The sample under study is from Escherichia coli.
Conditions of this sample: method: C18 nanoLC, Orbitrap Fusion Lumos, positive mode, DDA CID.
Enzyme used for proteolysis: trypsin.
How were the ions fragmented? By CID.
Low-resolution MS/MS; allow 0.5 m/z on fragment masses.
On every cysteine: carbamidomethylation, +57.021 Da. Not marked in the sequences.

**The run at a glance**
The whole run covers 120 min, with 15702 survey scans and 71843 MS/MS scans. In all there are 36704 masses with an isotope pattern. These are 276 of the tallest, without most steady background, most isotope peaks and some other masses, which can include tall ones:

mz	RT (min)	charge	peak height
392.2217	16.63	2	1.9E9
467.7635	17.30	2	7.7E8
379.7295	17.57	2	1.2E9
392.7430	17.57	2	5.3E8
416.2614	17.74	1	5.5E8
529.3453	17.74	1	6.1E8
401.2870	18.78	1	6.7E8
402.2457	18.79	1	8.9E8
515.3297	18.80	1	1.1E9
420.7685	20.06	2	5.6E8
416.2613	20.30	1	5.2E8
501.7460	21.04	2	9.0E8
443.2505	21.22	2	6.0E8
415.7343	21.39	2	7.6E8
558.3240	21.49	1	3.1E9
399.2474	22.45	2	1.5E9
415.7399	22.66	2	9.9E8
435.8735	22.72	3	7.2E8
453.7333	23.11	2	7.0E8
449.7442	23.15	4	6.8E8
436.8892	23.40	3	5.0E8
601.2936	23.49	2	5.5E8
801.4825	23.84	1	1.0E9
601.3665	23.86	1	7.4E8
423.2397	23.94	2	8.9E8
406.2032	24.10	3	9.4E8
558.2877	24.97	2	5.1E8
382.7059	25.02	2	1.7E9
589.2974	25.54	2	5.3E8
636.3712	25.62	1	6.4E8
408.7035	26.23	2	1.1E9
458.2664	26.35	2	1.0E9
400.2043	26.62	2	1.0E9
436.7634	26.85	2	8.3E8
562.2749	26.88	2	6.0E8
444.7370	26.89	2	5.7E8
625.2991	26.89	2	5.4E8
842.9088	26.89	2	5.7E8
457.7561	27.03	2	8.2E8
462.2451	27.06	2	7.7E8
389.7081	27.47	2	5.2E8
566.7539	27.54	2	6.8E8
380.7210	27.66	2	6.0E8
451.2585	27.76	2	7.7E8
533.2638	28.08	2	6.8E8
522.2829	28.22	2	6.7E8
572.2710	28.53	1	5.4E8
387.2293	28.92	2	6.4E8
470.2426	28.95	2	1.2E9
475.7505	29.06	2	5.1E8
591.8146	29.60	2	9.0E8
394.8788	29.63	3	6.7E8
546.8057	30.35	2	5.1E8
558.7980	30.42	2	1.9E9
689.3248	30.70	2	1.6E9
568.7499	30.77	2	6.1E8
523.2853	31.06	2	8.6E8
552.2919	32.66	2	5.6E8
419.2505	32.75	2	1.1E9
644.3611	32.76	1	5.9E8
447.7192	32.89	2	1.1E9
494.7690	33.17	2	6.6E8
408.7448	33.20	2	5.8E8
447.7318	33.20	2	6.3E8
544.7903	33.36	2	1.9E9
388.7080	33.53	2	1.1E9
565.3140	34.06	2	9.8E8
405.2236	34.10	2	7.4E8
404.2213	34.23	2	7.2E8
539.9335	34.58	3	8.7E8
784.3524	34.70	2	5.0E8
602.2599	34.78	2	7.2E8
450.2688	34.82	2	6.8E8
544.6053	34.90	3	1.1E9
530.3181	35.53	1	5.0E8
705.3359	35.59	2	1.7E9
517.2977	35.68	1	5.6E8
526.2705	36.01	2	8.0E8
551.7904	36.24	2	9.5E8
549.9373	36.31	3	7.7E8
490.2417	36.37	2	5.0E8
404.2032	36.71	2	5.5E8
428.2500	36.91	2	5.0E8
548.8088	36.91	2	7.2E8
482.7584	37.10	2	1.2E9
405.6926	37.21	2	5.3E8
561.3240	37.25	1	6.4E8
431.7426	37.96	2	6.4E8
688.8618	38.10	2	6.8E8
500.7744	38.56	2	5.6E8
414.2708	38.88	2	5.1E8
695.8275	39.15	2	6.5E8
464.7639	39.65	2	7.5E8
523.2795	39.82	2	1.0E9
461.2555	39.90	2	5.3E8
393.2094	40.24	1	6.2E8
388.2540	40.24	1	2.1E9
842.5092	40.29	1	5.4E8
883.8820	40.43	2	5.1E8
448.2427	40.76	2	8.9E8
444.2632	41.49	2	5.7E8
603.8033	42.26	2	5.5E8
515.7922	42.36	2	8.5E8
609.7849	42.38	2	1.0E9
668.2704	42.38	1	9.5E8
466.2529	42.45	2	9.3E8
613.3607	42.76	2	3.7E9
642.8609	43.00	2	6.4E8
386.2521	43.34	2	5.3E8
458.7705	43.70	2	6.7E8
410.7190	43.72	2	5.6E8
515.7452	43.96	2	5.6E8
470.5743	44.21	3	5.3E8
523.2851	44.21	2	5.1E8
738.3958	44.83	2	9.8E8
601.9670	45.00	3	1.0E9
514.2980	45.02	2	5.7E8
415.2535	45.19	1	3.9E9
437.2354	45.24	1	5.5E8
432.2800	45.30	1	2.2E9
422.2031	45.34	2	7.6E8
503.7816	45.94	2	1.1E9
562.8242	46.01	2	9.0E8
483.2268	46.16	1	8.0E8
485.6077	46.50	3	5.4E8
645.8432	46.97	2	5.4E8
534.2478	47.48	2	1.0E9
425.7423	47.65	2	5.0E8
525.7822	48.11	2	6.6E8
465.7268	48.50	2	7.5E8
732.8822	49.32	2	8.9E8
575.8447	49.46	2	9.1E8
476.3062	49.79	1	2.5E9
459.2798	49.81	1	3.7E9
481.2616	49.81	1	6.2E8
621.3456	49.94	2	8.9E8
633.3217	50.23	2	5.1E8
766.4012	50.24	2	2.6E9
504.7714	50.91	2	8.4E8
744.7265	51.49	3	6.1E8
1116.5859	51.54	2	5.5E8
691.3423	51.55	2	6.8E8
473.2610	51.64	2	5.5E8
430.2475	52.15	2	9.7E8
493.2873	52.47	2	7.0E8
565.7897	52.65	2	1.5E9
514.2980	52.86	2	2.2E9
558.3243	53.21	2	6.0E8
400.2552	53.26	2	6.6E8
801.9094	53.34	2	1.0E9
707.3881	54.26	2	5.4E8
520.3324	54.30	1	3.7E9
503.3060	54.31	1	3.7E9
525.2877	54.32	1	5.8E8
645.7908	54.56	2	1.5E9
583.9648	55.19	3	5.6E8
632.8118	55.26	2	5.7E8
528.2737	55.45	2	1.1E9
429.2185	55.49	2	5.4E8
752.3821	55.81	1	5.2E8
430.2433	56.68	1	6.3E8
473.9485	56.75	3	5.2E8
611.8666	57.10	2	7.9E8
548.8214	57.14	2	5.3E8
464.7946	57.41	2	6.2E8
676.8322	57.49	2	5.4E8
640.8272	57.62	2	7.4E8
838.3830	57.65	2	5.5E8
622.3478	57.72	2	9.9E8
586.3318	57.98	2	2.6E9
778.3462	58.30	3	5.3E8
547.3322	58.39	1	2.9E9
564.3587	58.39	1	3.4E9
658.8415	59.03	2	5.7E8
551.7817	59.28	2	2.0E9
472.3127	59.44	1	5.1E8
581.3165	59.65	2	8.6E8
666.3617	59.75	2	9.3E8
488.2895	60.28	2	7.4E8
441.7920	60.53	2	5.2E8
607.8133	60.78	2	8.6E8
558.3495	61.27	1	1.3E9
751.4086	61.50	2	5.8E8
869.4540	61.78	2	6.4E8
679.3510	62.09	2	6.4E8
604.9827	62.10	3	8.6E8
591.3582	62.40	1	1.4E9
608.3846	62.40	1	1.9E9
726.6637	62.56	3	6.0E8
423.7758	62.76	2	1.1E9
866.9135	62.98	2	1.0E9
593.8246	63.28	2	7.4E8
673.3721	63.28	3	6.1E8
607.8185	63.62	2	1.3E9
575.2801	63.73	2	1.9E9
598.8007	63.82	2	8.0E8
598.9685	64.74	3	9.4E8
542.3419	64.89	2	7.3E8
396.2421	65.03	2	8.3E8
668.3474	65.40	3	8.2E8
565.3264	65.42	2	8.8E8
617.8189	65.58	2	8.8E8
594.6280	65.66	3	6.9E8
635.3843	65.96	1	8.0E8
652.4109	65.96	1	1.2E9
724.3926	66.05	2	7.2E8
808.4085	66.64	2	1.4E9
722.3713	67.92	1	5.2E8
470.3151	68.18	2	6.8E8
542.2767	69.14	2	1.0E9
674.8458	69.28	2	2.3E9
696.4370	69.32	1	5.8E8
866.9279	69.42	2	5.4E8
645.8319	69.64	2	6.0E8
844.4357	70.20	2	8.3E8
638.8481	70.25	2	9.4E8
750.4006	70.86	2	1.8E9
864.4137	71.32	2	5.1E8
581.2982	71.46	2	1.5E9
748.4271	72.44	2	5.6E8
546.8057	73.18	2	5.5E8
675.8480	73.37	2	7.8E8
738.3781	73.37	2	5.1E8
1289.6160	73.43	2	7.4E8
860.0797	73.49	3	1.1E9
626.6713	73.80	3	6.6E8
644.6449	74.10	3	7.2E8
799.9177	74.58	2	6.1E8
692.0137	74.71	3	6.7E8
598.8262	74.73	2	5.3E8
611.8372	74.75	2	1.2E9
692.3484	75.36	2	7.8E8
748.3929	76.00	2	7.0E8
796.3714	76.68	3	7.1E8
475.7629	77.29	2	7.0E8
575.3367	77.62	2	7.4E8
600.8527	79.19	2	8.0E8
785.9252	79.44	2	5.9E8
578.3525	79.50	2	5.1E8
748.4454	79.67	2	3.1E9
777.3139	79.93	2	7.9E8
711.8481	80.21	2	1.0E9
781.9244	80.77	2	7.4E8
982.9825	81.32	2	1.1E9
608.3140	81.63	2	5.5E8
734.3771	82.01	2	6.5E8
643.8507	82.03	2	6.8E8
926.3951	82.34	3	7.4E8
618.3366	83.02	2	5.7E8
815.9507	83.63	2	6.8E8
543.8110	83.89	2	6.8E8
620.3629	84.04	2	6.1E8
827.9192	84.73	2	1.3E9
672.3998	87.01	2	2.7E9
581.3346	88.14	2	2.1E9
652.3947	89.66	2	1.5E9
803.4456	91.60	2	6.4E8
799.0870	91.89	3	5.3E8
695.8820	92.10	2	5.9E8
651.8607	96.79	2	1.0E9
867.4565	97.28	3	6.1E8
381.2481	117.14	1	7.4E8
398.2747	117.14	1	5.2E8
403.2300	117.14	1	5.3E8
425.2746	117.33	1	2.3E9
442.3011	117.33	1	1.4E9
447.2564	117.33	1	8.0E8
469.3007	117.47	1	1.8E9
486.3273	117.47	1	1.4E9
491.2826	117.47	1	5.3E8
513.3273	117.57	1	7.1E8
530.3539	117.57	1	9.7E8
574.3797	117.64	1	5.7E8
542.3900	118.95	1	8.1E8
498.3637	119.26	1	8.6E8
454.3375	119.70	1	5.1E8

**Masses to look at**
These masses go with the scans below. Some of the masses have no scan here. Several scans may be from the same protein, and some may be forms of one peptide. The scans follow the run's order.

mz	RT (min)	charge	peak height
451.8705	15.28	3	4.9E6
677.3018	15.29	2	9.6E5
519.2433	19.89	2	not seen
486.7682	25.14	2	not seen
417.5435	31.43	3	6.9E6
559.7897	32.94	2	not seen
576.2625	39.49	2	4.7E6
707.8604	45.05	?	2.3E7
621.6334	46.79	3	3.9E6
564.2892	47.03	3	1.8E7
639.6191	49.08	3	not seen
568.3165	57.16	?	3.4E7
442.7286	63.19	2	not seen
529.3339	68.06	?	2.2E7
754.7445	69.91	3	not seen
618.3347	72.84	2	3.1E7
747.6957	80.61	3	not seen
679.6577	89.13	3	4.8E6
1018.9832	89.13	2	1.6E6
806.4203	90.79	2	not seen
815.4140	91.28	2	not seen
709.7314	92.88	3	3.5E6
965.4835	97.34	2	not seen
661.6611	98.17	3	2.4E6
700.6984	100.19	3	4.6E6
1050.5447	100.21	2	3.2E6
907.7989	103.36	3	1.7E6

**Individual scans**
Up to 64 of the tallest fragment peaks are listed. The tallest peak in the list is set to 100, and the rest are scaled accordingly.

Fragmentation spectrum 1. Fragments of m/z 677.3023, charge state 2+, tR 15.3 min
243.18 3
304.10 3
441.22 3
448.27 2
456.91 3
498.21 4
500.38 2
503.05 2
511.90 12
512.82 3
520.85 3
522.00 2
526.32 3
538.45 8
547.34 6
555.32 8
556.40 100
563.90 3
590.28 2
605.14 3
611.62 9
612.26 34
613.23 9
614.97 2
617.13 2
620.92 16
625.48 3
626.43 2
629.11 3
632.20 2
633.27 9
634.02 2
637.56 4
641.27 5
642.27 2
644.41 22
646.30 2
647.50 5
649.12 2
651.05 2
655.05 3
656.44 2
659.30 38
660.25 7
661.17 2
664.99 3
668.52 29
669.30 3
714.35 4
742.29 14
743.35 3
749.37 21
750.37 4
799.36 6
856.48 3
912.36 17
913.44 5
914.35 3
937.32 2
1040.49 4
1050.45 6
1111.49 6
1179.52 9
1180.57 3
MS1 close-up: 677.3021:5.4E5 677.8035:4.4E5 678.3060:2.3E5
Matched peaks: y2 +ER = 304.10; y3 +H = 441.22; y4 +G = 498.21; y5 +G = 555.32; y6 +G = 612.26; y7 +H = 749.37; y8 +M(diox) = 912.36; y9 +Q = 1040.49; y9++ = 520.85; y10 +A = 1111.49; y10++ = 556.40; y11++ +E = 620.92; b2 +IE = 243.18; b5 +AQM(diox) = 605.14; b6 +H = 742.29; b7 +G = 799.36; b8 +G = 856.48; b9 +G = 913.44; b10 +H = 1050.45; b11 +E = 1179.52; y9-H2O++ = 511.90; a6 = 714.35; p-H2O++ = 668.52; y6 iso1 = 613.23; b6 iso1 = 743.35; y7 iso1 = 750.37; b9 iso1 = 914.35; b11 iso1 = 1180.57
Candidate peptides: {"IEAQM(diox)HGGGHER": "90%"}
From: Cysteine desulfurase IscS (iscS, P0A6B9)

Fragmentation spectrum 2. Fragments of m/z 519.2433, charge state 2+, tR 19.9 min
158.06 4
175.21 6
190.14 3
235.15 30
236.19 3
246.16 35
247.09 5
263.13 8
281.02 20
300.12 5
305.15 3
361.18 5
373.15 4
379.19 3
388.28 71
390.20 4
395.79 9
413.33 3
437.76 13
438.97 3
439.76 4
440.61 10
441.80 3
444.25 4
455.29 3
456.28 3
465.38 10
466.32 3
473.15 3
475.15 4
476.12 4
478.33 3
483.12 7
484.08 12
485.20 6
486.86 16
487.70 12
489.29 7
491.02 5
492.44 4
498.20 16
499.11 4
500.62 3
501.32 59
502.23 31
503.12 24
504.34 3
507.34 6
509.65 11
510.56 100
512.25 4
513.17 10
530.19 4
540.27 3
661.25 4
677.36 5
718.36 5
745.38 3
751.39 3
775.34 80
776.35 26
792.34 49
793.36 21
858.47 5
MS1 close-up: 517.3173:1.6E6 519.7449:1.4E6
Matched peaks: y1 +R = 175.21; y2 +A = 246.16; y3 +D = 361.18; y4 +H = 498.20; y5 +Y = 661.25; y6 +G = 718.36; y7 +G = 775.34; y7++ = 388.28; y8++ +V = 437.76; b2 +YV = 263.13; b5 +GGY = 540.27; b6 +H = 677.36; b7 +D = 792.34; y1-NH3 = 158.06; a2 = 235.15; a5 = 512.25; p-H2O++ = 510.56; y4 iso1 = 499.11; y7 iso1 = 776.35; b7 iso1 = 793.36
Candidate peptides: {"YVGGYHDAR": "99%"}
From: ATP-binding protein Uup (uup, P43672)

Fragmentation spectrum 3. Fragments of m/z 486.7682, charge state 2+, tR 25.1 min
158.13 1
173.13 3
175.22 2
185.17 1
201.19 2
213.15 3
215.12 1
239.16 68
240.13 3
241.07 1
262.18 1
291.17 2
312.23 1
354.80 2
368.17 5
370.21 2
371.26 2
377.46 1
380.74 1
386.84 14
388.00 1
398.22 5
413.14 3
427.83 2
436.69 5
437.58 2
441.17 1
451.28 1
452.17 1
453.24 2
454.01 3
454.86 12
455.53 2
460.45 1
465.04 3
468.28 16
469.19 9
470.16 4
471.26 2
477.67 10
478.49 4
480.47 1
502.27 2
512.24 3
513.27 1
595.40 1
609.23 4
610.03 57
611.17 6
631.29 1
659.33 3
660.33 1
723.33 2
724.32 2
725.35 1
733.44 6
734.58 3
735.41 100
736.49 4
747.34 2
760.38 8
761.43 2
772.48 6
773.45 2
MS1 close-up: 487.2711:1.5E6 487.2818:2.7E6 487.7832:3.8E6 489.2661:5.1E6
Matched peaks: y1 +R = 175.22; y3 +TH = 413.14; y4 +V = 512.24; y5 +M(ox) = 659.33; y6 +L = 772.48; y6++ = 386.84; a2 = 173.13; p-H2O++ = 477.67; y4 iso1 = 513.27; y5 iso1 = 660.33; y6 iso1 = 773.45
Candidate peptides: {"TVLM(ox)VTHR": "90%"}
From: Glutathione/L-cysteine transport system ATP-binding/permease protein CydC (cydC, P23886)

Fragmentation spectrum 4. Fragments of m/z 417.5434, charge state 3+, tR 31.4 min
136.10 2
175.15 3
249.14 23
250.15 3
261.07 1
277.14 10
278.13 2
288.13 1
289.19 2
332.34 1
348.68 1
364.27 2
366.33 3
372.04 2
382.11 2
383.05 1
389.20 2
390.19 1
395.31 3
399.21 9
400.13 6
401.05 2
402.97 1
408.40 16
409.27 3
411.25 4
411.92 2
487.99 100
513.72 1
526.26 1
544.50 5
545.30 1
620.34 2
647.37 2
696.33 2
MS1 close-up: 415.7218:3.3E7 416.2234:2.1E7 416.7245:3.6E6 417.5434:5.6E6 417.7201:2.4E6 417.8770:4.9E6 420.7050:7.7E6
Matched peaks: y7++ = 366.33; y10++ +GAD = 487.99; b2 +YI = 277.14; a2 = 249.14
Candidate peptides: {"YIGADGAGHYVK": "70%"}
From: 6-phosphogluconate dehydrogenase, decarboxylating (gnd, P00350), if the peptide is right

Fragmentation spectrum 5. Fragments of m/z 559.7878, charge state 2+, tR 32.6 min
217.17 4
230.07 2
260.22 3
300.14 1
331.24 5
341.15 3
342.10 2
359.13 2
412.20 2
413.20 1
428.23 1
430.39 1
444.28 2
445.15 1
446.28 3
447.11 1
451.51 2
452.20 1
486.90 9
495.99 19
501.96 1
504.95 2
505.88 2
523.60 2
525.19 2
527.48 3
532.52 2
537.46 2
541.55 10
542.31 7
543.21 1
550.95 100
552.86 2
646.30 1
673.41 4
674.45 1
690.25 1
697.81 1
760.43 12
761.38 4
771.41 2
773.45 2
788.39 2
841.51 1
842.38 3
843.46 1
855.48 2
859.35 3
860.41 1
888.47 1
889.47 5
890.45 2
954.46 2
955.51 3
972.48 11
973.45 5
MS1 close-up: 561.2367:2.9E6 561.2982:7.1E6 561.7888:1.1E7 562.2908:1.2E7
Matched peaks: y2 +IK = 260.22; y6 = 673.41; y7 +S = 760.43; y8 +E = 889.47; y9++ +T = 495.99; b3 +GAT = 230.07; b4 +E = 359.13; b5 +S = 446.28; b8 +DNL = 788.39; b9 +A = 859.35; b10 +I = 972.48; y9-H2O++ = 486.90; b4-H2O = 341.15; b8-NH3 = 771.41; b9-NH3 = 842.38; b10-H2O = 954.46; b10-NH3 = 955.51; p-H2O++ = 550.95; b5 iso1 = 447.11; y6 iso1 = 674.45; y7 iso1 = 761.38; b9-NH3 iso1 = 843.46; b9 iso1 = 860.41; y8 iso1 = 890.45
Candidate peptides: {"GATESDNLAIK": "99%"}
From: Cysteine desulfurase IscS (iscS, P0A6B9)

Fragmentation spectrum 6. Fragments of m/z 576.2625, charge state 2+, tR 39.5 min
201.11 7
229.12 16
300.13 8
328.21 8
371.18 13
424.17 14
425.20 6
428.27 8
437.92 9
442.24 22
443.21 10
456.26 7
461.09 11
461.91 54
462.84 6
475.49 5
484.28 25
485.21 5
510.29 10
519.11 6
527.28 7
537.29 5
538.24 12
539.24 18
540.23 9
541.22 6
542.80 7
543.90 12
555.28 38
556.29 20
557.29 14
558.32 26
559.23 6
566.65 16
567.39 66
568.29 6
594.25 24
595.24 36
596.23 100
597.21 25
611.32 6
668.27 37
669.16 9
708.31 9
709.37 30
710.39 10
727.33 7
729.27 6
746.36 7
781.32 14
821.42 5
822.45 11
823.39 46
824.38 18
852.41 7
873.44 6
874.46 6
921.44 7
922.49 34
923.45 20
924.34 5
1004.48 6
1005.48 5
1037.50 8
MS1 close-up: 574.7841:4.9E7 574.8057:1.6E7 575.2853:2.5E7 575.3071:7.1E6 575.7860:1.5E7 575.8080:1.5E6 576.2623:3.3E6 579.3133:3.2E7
Matched peaks: y4 = 611.32; y5 +G = 668.27; y6 +I = 781.32; y7 +A = 852.41; y8 +A = 923.45; b2 +DI = 229.12; b3 +A = 300.13; b4 +A = 371.18; b5 +I = 484.28; y4-NH3 = 594.25; a2 = 201.11; a5 = 456.26; p-H2O++ = 567.39; b5 iso1 = 485.21; y5 iso1 = 669.16; y8 iso1 = 924.34
Candidate peptides: {"DIAAIGEM(ox)CR": "99%"}
From: Cysteine desulfurase IscS (iscS, P0A6B9)

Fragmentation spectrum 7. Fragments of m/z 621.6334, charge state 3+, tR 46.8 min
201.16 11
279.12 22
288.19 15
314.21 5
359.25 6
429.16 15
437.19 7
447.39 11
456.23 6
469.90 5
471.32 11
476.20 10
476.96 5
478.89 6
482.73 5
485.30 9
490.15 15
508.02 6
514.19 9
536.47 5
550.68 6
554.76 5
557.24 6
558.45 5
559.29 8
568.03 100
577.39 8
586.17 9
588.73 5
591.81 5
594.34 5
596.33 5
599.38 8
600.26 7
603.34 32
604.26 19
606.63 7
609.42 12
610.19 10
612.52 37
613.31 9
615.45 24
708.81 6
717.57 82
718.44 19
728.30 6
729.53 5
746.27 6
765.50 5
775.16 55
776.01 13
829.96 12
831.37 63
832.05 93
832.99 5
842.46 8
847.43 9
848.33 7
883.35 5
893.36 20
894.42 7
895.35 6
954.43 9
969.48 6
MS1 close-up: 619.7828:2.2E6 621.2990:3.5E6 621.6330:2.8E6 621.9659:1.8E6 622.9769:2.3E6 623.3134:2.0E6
Matched peaks: y7 = 746.27; y8 +M(ox) = 893.36; y8++ = 447.39; y13++ = 717.57; y14++ +D = 775.16; y15++ +L = 831.37; b2 +AE = 201.16; b3 +L = 314.21; b4 +D = 429.16; b9 = 969.48; b9++ = 485.30; b14++ = 765.50; b15++ +E = 829.96; y7-H2O = 728.30; b9-H2O++ = 476.20; p-H2O+++ = 615.45; y8 iso1 = 894.42
Candidate peptides: {"AELDPDKTVM(ox)DNLAEGK with an M+1 precursor": "99%"}
From: ATP-binding protein Uup (uup, P43672)

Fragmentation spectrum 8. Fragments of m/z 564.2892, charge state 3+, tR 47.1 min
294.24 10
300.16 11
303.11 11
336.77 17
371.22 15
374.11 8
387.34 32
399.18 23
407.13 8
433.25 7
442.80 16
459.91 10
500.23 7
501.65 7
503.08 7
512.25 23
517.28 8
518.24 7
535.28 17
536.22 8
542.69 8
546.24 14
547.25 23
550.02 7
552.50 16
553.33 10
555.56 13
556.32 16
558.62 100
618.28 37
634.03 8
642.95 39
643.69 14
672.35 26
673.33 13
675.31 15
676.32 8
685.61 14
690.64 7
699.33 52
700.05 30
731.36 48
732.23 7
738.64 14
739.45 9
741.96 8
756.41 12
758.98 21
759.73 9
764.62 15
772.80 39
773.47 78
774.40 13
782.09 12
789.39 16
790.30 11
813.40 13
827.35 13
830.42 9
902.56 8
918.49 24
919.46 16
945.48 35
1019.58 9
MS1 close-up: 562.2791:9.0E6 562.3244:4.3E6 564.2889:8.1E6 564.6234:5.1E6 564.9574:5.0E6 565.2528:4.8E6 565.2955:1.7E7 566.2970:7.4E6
Matched peaks: y2 +FK = 294.24; y3 +L = 407.13; y4 +Q = 535.28; y5 +H = 672.35; y5++ = 336.77; y6 +T = 773.47; y6++ = 387.34; y7 +E = 902.56; b3 +FRE = 433.25; b5 +EL = 675.31; b6 +N = 789.39; b7 +E = 918.49; b7++ = 459.91; b8 +T = 1019.58; b10++ +HQ = 642.95; b11++ +L = 699.33; y4-H2O = 517.28; y6-NH3 = 756.41; b10-H2O++ = 634.03; b12++ or y12++ = 772.80; p-H2O+++ = 558.62; y4 iso1 = 536.22; y5 iso1 = 673.33; b5 iso1 = 676.32; y6 iso1 = 774.40; b7 iso1 = 919.46
Candidate peptides: {"FREELNETHQLFK": "99%"}
From: Probable protease SohB (sohB, P0AG14)

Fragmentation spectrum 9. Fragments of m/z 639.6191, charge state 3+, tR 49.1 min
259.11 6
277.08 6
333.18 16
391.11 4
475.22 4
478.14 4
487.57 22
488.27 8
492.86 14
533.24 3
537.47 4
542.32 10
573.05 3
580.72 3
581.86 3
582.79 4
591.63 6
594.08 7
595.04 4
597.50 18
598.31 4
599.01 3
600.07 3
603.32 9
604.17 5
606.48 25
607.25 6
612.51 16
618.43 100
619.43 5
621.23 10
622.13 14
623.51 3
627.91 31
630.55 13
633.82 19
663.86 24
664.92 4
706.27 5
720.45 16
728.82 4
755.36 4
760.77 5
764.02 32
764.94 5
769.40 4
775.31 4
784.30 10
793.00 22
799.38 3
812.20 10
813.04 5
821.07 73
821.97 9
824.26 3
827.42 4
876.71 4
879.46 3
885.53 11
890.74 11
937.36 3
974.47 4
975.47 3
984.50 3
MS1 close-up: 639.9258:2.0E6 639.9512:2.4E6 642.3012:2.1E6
Matched peaks: y2 +WK = 333.18; y4 +AE = 533.24; y6 +HE = 799.38; y8 +AN = 984.50; y8++ = 492.86; y9++ +V = 542.32; y10++ +Q = 606.48; y11++ +D = 663.86; y12++ +L = 720.45; y13++ +S = 764.02; y14++ +N = 821.07; y15++ +E = 885.53; b2 +M(ox)E = 277.08; b3 +N = 391.11; b4 +S = 478.14; b6 +LD = 706.27; b11++ = 627.91; b14++ +EAE = 793.00; y10-H2O++ = 597.50; b2-H2O = 259.11; b14-NH3++ or b14-H2O++ = 784.30; p-H2O+++ = 633.82
Candidate peptides: {"M(ox)ENSLDQVANHEAEWK": "99%"}
From: DNA topoisomerase 1 (topA, P06612)

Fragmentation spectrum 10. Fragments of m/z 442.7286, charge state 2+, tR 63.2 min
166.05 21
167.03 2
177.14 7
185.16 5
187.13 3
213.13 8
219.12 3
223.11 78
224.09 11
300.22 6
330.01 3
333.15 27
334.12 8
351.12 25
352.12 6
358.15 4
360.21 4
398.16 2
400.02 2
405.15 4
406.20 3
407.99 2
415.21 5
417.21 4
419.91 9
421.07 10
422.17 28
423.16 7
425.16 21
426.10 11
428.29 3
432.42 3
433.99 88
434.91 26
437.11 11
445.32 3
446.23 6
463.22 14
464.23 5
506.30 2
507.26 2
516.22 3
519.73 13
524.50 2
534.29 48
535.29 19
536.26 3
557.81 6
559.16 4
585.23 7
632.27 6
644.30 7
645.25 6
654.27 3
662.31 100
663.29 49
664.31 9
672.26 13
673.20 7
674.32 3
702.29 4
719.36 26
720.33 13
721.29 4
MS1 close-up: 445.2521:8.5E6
Matched peaks: y1 +F = 166.05; y2 +G = 223.11; y3 +Q = 351.12; y4 +A = 422.17; y5 +Y = 585.23; y6 +S = 672.26; b2 +IV = 213.13; b3 +S = 300.22; b4 +Y = 463.22; b5 +A = 534.29; b6 +Q = 662.31; b7 +G = 719.36; y3-H2O = 333.15; y4-NH3 = 405.15; y6-H2O = 654.27; b5-H2O = 516.22; b6-H2O = 644.30; b7-NH3 = 702.29; a2 = 185.16; a5 = 506.30; p-H2O++ = 433.99; y3 iso1 = 352.12; y4 iso1 = 423.16; b4 iso1 = 464.23; b5 iso1 = 535.29; b6 iso1 = 663.29; y6 iso1 = 673.20; b7 iso1 = 720.33
Candidate peptides: {"IVSYAQGF": "99%"}
From: 6-phosphogluconate dehydrogenase, decarboxylating (gnd, P00350)

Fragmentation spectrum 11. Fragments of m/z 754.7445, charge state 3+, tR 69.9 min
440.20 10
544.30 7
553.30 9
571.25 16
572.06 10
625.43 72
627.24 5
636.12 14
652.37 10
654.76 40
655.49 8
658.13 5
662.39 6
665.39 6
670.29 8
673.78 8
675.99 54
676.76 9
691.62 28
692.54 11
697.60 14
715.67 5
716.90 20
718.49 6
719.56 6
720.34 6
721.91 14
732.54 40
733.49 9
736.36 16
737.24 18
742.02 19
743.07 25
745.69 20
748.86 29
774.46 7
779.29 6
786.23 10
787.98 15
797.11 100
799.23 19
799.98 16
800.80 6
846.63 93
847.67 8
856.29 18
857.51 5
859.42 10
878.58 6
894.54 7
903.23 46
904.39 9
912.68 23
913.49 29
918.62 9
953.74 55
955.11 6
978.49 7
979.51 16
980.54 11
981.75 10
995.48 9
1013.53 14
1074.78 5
Matched peaks: y4 = 440.20; y11++ = 625.43; y12++ +T = 675.99; y13++ +L = 732.54; y14++ +E = 797.11; y15++ +V = 846.63; y16++ +L = 903.23; y19+++ +ALT = 697.60; b6 = 571.25; b7 +V = 670.29; b10 +ELT = 1013.53; b13++ +PAQ = 655.49; b6-H2O = 553.30; b7-H2O or y6-NH3 = 652.37; y17++ or y8 = 953.74; p-H2O+++ = 748.86
Candidate peptides: {"GDALTLVELTPAQHFTKPPAR": "99%"}
From: DNA topoisomerase 1 (topA, P06612)

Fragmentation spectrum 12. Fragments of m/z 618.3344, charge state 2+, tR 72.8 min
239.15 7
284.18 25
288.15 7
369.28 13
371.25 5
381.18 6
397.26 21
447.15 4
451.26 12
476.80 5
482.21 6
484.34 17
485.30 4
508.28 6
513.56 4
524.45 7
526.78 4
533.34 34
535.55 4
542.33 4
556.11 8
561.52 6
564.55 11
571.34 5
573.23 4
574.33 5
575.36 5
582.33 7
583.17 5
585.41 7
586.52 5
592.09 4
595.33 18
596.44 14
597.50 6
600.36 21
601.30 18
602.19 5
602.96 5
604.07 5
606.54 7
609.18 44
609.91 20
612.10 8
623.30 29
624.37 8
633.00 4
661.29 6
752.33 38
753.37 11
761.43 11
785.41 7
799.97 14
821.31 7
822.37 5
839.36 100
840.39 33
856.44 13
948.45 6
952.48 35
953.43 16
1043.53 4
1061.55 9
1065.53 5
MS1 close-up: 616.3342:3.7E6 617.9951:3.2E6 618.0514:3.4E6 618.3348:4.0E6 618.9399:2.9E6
Matched peaks: y2 +LR = 288.15; y3 +Y = 451.26; y4 +G = 508.28; y5 +N(deam) = 623.30; y6 +E = 752.33; y7 +S = 839.36; y8 +L = 952.48; y8++ = 476.80; y9 +L = 1065.53; y9++ = 533.34; b3 +GLL = 284.18; b4 +L = 397.26; b5 +S = 484.34; b8 +EN(deam)G = 785.41; b9 +Y = 948.45; b10 +L = 1061.55; y7-H2O = 821.31; b6-H2O = 595.33; b10-H2O = 1043.53; a4 = 369.28; p-H2O++ = 609.18; b5 iso1 = 485.30; y5 iso1 = 624.37; y6 iso1 = 753.37; y7 iso1 = 840.39; y8 iso1 = 953.43
Candidate peptides: {"GLLLSEN(deam)GYLR": "99%"}
From: NADH-quinone oxidoreductase subunit L (nuoL, P33607)

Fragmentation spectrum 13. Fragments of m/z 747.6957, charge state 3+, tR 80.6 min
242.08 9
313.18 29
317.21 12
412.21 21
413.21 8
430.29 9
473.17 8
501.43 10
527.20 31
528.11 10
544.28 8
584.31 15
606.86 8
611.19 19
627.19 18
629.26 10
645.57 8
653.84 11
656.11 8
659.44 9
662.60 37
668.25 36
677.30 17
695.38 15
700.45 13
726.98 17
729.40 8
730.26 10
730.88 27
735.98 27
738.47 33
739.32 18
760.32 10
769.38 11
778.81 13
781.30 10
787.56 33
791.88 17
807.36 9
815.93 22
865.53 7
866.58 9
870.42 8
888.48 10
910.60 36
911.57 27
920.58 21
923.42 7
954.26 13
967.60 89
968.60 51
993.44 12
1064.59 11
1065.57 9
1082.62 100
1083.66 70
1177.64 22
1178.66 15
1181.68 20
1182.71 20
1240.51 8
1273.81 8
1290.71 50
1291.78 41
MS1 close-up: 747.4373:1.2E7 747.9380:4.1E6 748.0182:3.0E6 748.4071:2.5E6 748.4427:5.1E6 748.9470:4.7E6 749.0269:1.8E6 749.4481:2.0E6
Against scan 6, this peptide measures about 1089.55 Da heavier. Recurring here: scan 6's y4, y5, y6 and y8.
Matched peaks: y4 = 611.19; y5 +G = 668.25; y6 +I = 781.30; y8 +AA = 923.42; b13++ = 695.38; b15++ +AI = 787.56; b18++ +GEM(ox) = 954.26; y2-H2O = 317.21
Candidate peptides: {"HVNNEIGVVQDIAAIGEM(ox)CR": "75%"}
From: Cysteine desulfurase IscS (iscS, P0A6B9), if the peptide is right

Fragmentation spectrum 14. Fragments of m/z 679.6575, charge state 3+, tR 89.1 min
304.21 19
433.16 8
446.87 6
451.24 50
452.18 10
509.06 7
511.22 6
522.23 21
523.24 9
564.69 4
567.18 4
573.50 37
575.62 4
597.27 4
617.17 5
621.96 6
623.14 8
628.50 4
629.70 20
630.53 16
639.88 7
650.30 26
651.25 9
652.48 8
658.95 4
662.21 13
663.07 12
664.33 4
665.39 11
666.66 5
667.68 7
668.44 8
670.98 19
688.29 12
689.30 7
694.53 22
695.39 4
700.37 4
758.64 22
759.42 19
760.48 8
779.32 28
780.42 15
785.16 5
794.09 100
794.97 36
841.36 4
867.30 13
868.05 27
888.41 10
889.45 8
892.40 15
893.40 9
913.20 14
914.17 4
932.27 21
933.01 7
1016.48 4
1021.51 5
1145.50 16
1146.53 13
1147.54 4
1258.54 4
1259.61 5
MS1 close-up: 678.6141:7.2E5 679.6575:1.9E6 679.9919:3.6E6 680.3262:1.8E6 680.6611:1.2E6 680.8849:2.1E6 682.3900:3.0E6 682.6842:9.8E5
Matched peaks: y2 +ER = 304.21; y3 +F = 451.24; y4 +A = 522.23; y5 +Q = 650.30; y6 +E = 779.32; y7 +L = 892.40; y7++ = 446.87; y8 +E = 1021.51; y8++ = 511.22; y10++ +EQ = 639.88; y16++ = 913.20; b6 = 617.17; b7 +A = 688.29; b9 +AE = 888.41; b10 +Q = 1016.48; b11 +E = 1145.50; b11++ = 573.50; b12 +L = 1258.54; b12++ = 629.70; b13++ +E = 694.53; b14++ +Q = 758.64; b15++ +A = 794.09; b16++ +F = 867.30; b17++ +E = 932.27; y3-H2O = 433.16; y3 iso1 = 452.18; y4 iso1 = 523.24; y5 iso1 = 651.25; b7 iso1 = 689.30; y6 iso1 = 780.42; y7 iso1 = 893.40; b11 iso1 = 1146.53
Candidate peptides: {"VLADM(ox)AAAEQELEQAFER": "99%"}
From: ATP-binding protein Uup (uup, P43672)

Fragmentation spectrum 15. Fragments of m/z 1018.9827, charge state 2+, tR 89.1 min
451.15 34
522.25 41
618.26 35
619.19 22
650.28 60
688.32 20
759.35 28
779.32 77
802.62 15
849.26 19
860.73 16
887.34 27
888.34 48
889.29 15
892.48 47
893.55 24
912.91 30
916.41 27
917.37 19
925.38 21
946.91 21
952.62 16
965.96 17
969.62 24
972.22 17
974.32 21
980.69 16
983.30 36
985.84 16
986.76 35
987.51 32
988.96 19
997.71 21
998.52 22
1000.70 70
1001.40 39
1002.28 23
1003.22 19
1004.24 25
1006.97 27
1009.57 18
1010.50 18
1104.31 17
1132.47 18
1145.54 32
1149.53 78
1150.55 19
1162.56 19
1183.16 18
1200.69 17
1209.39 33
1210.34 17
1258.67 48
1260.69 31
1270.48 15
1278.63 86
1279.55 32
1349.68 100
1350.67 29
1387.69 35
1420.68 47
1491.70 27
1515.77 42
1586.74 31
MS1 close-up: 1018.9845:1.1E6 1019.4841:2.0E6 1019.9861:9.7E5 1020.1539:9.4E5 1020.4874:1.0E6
The same neutral mass as scan 14, at another charge and at about the same time. Shared peaks include that scan's b11, b12, y3, y4, y5, y6, y7 and y16++.
Matched peaks: y3 +FER = 451.15; y4 +A = 522.25; y5 +Q = 650.28; y6 +E = 779.32; y7 +L = 892.48; y9 +QE = 1149.53; y10 +E = 1278.63; y11 +A = 1349.68; y12 +A = 1420.68; y13 +A = 1491.70; y16++ +ADM(ox) = 912.91; y17++ +L = 969.62; b7 = 688.32; b8 +A = 759.35; b9 +E = 888.34; b11 +QE = 1145.54; b12 +L = 1258.67; b13 +E = 1387.69; b14 +Q = 1515.77; b15 +A = 1586.74; b10-H2O = 998.52; b9 iso1 = 889.29; y7 iso1 = 893.55; y9 iso1 = 1150.55; y10 iso1 = 1279.55; y11 iso1 = 1350.67
Candidate peptides: {"VLADM(ox)AAAEQELEQAFER": "99%"}
From: ATP-binding protein Uup (uup, P43672)

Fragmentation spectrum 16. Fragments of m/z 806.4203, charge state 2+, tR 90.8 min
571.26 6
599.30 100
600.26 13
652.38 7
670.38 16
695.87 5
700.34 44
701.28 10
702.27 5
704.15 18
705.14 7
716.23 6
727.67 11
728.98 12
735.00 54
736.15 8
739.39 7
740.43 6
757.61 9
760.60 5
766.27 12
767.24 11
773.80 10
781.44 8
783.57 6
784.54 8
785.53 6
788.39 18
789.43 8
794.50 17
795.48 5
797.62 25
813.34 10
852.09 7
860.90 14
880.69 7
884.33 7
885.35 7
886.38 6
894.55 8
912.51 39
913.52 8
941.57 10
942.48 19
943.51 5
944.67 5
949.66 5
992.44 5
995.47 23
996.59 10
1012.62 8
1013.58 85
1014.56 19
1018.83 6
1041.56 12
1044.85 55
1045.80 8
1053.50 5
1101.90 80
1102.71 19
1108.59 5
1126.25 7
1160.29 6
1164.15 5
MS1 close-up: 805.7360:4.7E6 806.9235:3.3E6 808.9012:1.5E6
Compared with scan 11, the neutral mass is about 650.39 Da lighter. Shared peaks include scan 11's b6, b7 and b10.
Matched peaks: y5 = 599.30; y6 +T = 700.34; y7 +L = 813.34; y8 +E = 942.48; y9 +V = 1041.56; b6 = 571.26; b7 +V = 670.38; b9 +EL = 912.51; b10 +T = 1013.58; b7-H2O = 652.38; b8-H2O = 781.44; b9-H2O = 894.55; b10-H2O = 995.47; p-H2O++ = 797.62; y5 iso1 = 600.26; y6 iso1 = 701.28; b9 iso1 = 913.52; y8 iso1 = 943.51; b10-H2O iso1 = 996.59; b10 iso1 = 1014.56
Candidate peptides: {"GDALTLVELTPAQHF": "85%"}
From: DNA topoisomerase 1 (topA, P06612)

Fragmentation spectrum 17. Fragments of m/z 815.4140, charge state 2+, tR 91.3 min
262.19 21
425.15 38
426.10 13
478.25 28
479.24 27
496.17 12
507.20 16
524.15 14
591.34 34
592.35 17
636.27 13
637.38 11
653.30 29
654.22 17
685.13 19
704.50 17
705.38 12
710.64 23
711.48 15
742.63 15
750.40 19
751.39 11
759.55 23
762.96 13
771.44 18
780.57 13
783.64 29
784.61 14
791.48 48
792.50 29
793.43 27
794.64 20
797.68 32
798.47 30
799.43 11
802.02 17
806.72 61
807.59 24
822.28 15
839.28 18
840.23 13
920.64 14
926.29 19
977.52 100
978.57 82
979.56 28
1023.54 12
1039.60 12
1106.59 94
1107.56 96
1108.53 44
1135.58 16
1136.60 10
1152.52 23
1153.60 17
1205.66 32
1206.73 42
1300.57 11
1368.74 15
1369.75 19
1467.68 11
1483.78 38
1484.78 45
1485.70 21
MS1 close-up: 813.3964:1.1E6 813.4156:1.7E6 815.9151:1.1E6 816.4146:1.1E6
Matched peaks: y4 = 478.25; y5 +I = 591.34; y6 +L = 704.50; y7 +S = 791.48; y8 +E = 920.64; y9 +G = 977.52; y10 +E = 1106.59; y11 +V = 1205.66; y12 +Y = 1368.74; y12++ = 685.13; b2 +FN = 262.19; b3 +Y = 425.15; b4 +V = 524.15; b5 +E = 653.30; b7 +GE = 839.28; b8 +S = 926.29; b9 +L = 1039.60; b10 +I = 1152.52; b13 +M(ox)AL = 1483.78; b4-NH3 = 507.20; b5-NH3 = 636.27; b7-NH3 = 822.28; b10-NH3 = 1135.58; a4 = 496.17; p-H2O++ = 806.72; b3 iso1 = 426.10; y5 iso1 = 592.35; y7 iso1 = 792.50; b10-NH3 iso1 = 1136.60; b10 iso1 = 1153.60
Candidate peptides: {"FNYVEGESLIM(ox)ALK": "99%"}
From: Cysteine desulfurase IscS (iscS, P0A6B9)

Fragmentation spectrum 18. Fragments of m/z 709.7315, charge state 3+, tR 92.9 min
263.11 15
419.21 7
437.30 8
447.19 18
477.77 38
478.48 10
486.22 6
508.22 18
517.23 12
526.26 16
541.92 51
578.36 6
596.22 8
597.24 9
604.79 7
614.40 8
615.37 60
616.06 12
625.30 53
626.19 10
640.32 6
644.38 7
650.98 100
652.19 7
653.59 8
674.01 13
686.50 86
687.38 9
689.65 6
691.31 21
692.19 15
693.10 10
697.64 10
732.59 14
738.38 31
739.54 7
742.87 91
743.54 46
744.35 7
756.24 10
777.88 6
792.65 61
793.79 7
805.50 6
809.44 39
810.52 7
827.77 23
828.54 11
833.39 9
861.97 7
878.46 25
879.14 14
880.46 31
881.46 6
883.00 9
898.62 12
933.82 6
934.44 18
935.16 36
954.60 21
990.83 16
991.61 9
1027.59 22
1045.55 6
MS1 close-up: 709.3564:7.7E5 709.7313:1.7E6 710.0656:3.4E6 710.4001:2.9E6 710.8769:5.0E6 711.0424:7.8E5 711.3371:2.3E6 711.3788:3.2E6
Matched peaks: y4 = 486.22; y5 +Q = 614.40; y8 +PQD = 954.60; y8++ = 477.77; y9++ +K = 541.92; y10++ +F = 615.37; y11++ +A = 650.98; y12++ +A = 686.50; y13++ +L = 742.87; y14++ +V = 792.65; y16++ +TA = 878.46; y17++ +I = 935.16; b7 = 756.24; b9 +AA = 898.62; b10 +F = 1045.55; b5-H2O = 526.26; b6-H2O = 625.30; b7-H2O = 738.38; b8-H2O = 809.44; b10-H2O = 1027.59; b11-H2O++ = 578.36; b16-H2O++ = 861.97; b6-H2O iso1 = 626.19; b7-H2O iso1 = 739.54; b8-H2O iso1 = 810.52
Candidate peptides: {"EEITAVLAAFKPQDQVVLR": "99%"}
From: Probable protease SohB (sohB, P0AG14)

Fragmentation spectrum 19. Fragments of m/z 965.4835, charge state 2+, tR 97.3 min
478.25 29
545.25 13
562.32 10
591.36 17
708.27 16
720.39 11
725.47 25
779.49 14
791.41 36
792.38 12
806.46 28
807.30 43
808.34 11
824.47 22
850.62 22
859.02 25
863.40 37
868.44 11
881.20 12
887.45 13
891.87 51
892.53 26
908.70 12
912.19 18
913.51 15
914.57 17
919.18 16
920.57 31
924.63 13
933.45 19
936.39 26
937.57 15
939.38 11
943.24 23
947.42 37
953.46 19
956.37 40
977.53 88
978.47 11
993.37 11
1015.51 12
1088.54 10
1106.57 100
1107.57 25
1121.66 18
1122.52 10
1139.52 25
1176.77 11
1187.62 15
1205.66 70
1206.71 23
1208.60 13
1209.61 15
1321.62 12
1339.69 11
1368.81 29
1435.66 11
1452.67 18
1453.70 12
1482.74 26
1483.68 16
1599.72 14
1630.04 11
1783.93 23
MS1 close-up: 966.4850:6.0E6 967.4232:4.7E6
Against scan 17, this peptide measures about 300.14 Da heavier. The peaks in common include that scan's y4, y5, y7, y8, y9, y10, y11 and y12. Moved by the same mass: scan 17's b2 to 562.32 (b5 here), b3 to 725.47 (b6 here), b4 to 824.47 (b7 here), b5 to 953.46 (b8 here), b7 to 1139.52 (b10 here).
Matched peaks: y4 = 478.25; y5 +I = 591.36; y7 +SL = 791.41; y8 +E = 920.57; y9 +G = 977.53; y10 +E = 1106.57; y11 +V = 1205.66; y12 +Y = 1368.81; y13 +N = 1482.74; y15++ +SF = 859.02; y16++ +V = 908.70; b5 = 562.32; b6 +Y = 725.47; b7 +V = 824.47; b8 +E = 953.46; b10 +GE = 1139.52; b12 +SL = 1339.69; b13 +I = 1452.67; b14 +M(ox) = 1599.72; b16 +AL = 1783.93; y10-H2O = 1088.54; y11-H2O = 1187.62; b5-NH3 = 545.25; b6-NH3 = 708.27; b7-NH3 = 807.30; b8-NH3 = 936.39; b9-NH3 = 993.37; b11-H2O = 1208.60; b11-NH3 = 1209.61; b12-H2O = 1321.62; b13-NH3 = 1435.66; b7-H2O or y14-H2O++ = 806.46; p-H2O++ = 956.37; y7 iso1 = 792.38; b7-NH3 iso1 = 808.34; b8-NH3 iso1 = 937.57; y9 iso1 = 978.47; y10 iso1 = 1107.57; y11 iso1 = 1206.71; b13 iso1 = 1453.70; y13 iso1 = 1483.68
Candidate peptides: {"NVSFNYVEGESLIM(ox)ALK": "99%"}
From: Cysteine desulfurase IscS (iscS, P0A6B9)

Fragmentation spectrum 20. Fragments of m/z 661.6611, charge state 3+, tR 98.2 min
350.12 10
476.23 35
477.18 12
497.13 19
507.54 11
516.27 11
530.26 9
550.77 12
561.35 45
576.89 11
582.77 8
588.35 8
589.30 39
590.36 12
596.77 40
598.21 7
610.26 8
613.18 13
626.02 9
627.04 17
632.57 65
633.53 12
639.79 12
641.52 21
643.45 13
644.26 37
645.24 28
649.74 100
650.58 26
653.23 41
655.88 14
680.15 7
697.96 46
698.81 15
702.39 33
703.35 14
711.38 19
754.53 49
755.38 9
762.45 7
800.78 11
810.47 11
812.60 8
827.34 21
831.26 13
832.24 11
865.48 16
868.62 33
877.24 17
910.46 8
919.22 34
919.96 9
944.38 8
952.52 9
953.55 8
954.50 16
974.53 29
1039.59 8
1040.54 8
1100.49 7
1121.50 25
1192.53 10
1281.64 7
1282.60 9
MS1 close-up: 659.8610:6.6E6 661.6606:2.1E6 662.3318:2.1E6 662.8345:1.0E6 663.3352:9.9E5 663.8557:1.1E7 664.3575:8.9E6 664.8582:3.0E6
Matched peaks: y4 = 476.23; y5 +I = 589.30; y6 +L = 702.39; y7 +Y = 865.48; y8 +S = 952.52; y9 +S = 1039.59; y10++ +L = 576.89; y15++ = 877.24; b7 = 831.26; b8 +L = 944.38; b9++ +S = 516.27; b12++ +SYL = 697.96; b13++ +I = 754.53; b15++ +DI = 868.62; b16++ +T = 919.22; b10-H2O = 1100.49; b10-H2O++ = 550.77; b11-H2O++ or y11-H2O++ = 632.57; y11++ or b11++ = 641.52; p-H2O+++ = 655.88; y4 iso1 = 477.18; y5 iso1 = 590.36; y6 iso1 = 703.35
Candidate peptides: {"TEWNNGELSSYLIDITK": "99%"}
From: 6-phosphogluconate dehydrogenase, decarboxylating (gnd, P00350)

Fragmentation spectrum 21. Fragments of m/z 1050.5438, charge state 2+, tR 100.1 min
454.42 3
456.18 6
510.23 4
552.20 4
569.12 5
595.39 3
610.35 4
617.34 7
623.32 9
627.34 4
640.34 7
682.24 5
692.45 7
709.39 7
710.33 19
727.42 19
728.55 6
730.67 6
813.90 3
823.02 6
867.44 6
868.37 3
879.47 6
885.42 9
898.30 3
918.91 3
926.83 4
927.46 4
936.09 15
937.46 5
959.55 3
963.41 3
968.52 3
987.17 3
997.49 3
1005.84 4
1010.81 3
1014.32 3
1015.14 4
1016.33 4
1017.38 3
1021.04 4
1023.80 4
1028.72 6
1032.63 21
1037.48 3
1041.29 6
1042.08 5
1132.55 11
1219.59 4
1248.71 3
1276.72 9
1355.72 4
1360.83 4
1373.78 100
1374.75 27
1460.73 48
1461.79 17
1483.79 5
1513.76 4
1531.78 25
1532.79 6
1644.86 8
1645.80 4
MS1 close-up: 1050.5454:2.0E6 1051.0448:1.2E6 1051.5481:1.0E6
Matched peaks: y5 = 617.34; y10 = 1132.55; y11 +S = 1219.59; y11++ = 610.35; y12 +G = 1276.72; y13 +P = 1373.78; y14 +S = 1460.73; y15 +A = 1531.78; y16 +L = 1644.86; y16++ = 823.02; y17++ +L = 879.47; y18++ +L = 936.09; b4 = 456.18; b6 +LA = 640.34; b7 +S = 727.42; b10 +PGS = 968.52; b15 = 1483.79; y13-H2O = 1355.72; y15-H2O = 1513.76; b6-NH3 = 623.32; b7-H2O = 709.39; b7-NH3 = 710.33; b11-H2O = 1037.48; b7 iso1 = 728.55; y13 iso1 = 1374.75; y14 iso1 = 1461.79; y15 iso1 = 1532.79; y16 iso1 = 1645.80
Candidate peptides: {"DNLLLASPGSSDEALSEILR": "99%"}
From: Glutathione/L-cysteine transport system ATP-binding/permease protein CydC (cydC, P23886)

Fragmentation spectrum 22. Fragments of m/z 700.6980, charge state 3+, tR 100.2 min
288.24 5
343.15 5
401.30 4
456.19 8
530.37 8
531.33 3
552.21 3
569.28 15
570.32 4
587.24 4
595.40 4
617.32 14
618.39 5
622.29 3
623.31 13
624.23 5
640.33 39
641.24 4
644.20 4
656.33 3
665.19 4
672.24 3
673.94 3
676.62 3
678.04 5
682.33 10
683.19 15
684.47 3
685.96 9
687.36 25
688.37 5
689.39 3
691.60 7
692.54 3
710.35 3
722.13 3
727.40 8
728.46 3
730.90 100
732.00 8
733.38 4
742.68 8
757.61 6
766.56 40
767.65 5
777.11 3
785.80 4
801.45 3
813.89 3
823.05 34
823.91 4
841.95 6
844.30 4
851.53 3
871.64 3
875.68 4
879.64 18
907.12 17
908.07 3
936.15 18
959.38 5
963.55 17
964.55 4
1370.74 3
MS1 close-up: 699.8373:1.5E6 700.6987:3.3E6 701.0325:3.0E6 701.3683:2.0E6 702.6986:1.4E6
The same neutral mass as scan 21, in a different charge state and at about the same time. The peaks in common include scan 21's b4, b6, b7, y5, y16++, y17++ and y18++.
Matched peaks: y2 +LR = 288.24; y3 +I = 401.30; y4 +E = 530.37; y5 +S = 617.32; y7 +AL = 801.45; y13++ = 687.36; y14++ +S = 730.90; y15++ +A = 766.56; y16++ +L = 823.05; y17++ +L = 879.64; y18++ +L = 936.15; b3 +DNL = 343.15; b4 +L = 456.19; b5 +L = 569.28; b6 +A = 640.33; b7 +S = 727.40; b14 = 1370.74; b14++ = 685.96; b18++ = 907.12; b19++ +L = 963.55; b6-H2O = 622.29; b6-NH3 = 623.31; b7-NH3 = 710.35; b15-H2O++ = 733.38; y4 iso1 = 531.33; b5 iso1 = 570.32; y5 iso1 = 618.39; b6-NH3 iso1 = 624.23; b7 iso1 = 728.46
Candidate peptides: {"DNLLLASPGSSDEALSEILR": "99%"}
From: Glutathione/L-cysteine transport system ATP-binding/permease protein CydC (cydC, P23886)

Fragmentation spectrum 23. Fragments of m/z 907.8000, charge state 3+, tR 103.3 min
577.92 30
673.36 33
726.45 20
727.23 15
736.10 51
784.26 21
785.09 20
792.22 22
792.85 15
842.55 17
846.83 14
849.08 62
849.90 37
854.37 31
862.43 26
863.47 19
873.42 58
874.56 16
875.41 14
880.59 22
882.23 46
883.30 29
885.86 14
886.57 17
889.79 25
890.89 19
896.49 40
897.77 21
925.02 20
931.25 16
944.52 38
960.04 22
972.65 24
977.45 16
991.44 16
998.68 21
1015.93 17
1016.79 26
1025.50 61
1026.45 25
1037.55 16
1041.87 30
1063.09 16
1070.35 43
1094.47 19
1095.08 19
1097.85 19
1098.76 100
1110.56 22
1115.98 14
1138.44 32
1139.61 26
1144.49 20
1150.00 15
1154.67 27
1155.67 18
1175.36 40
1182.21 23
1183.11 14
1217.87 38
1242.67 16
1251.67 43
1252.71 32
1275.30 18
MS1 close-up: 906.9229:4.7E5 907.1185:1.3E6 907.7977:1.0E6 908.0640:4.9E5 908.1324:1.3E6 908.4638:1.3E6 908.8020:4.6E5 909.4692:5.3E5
Matched peaks: y6 = 673.36; y8 +SL = 873.42; y9 +A = 944.52; y11 +PI = 1154.67; y11++ = 577.92; y14++ +NDS = 736.10; y16++ +LL = 849.08; y19++ +GEI = 998.68; y22++ +PQQ = 1175.36; b9 = 1025.50; b10 +L = 1138.44; b11 +L = 1251.67; b17++ = 925.02; b22++ = 1182.21; b23++ +A = 1217.87; b16-H2O++ = 880.59; a10 = 1110.56; y8 iso1 = 874.56; b9 iso1 = 1026.45; b10 iso1 = 1139.61; y11 iso1 = 1155.67; b11 iso1 = 1252.71
Candidate peptides: {"AWDPQQGEILLNDSPIASLNEAALR": "90%"}
From: Glutathione/L-cysteine transport system ATP-binding/permease protein CydC (cydC, P23886)

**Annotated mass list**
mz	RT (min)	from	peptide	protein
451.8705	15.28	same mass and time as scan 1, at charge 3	IEAQM(diox)HGGGHER	iscS
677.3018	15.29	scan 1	IEAQM(diox)HGGGHER	iscS
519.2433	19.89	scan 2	YVGGYHDAR	uup
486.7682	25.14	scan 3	TVLM(ox)VTHR	cydC
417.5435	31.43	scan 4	YIGADGAGHYVK (uncertain)	gnd, if the peptide is right
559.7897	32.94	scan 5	GATESDNLAIK	iscS
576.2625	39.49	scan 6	DIAAIGEM(ox)CR	iscS
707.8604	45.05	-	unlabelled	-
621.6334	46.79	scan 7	AELDPDKTVM(ox)DNLAEGK with an M+1 precursor	uup
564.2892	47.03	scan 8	FREELNETHQLFK	sohB
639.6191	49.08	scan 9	M(ox)ENSLDQVANHEAEWK	topA
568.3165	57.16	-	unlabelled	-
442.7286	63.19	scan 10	IVSYAQGF	gnd
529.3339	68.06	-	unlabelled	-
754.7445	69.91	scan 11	GDALTLVELTPAQHFTKPPAR	topA
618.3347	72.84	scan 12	GLLLSEN(deam)GYLR	nuoL
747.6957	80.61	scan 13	HVNNEIGVVQDIAAIGEM(ox)CR (uncertain)	iscS, if the peptide is right
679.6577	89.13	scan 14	VLADM(ox)AAAEQELEQAFER	uup
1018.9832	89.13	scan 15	VLADM(ox)AAAEQELEQAFER	uup
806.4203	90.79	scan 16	GDALTLVELTPAQHF	topA
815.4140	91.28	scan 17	FNYVEGESLIM(ox)ALK	iscS
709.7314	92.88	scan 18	EEITAVLAAFKPQDQVVLR	sohB
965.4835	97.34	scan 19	NVSFNYVEGESLIM(ox)ALK	iscS
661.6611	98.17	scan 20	TEWNNGELSSYLIDITK	gnd
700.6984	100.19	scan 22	DNLLLASPGSSDEALSEILR	cydC
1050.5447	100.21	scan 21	DNLLLASPGSSDEALSEILR	cydC
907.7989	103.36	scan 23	AWDPQQGEILLNDSPIASLNEAALR	cydC

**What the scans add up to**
- Scans 1, 5, 6, 17 and 19: 5 peptides of Cysteine desulfurase IscS (iscS, P0A6B9). These scans cover residues 74-84, 162-171, 226-237 and 302-318 of its 404 residues. Scan 13 may belong here too.
- Scans 2, 7, 14 and 15: 3 peptides of ATP-binding protein Uup (uup, P43672). These scans cover residues 392-408, 519-527 and 607-624 of its 635 residues.
- Scans 3, 21, 22 and 23: 3 peptides of Glutathione/L-cysteine transport system ATP-binding/permease protein CydC (cydC, P23886). These scans cover residues 389-413, 432-451 and 525-532 of its 573 residues.
- Scans 8 and 18: 2 peptides of Probable protease SohB (sohB, P0AG14). These scans cover residues 122-140 and 247-259 of its 349 residues.
- Scans 9, 11 and 16: 3 peptides of DNA topoisomerase 1 (topA, P06612). These scans cover residues 456-476 and 546-561 of its 865 residues.
- Scans 10 and 20: 2 peptides of 6-phosphogluconate dehydrogenase, decarboxylating (gnd, P00350). These scans cover residues 220-236 and 330-337 of its 468 residues. Scan 4 may belong here too.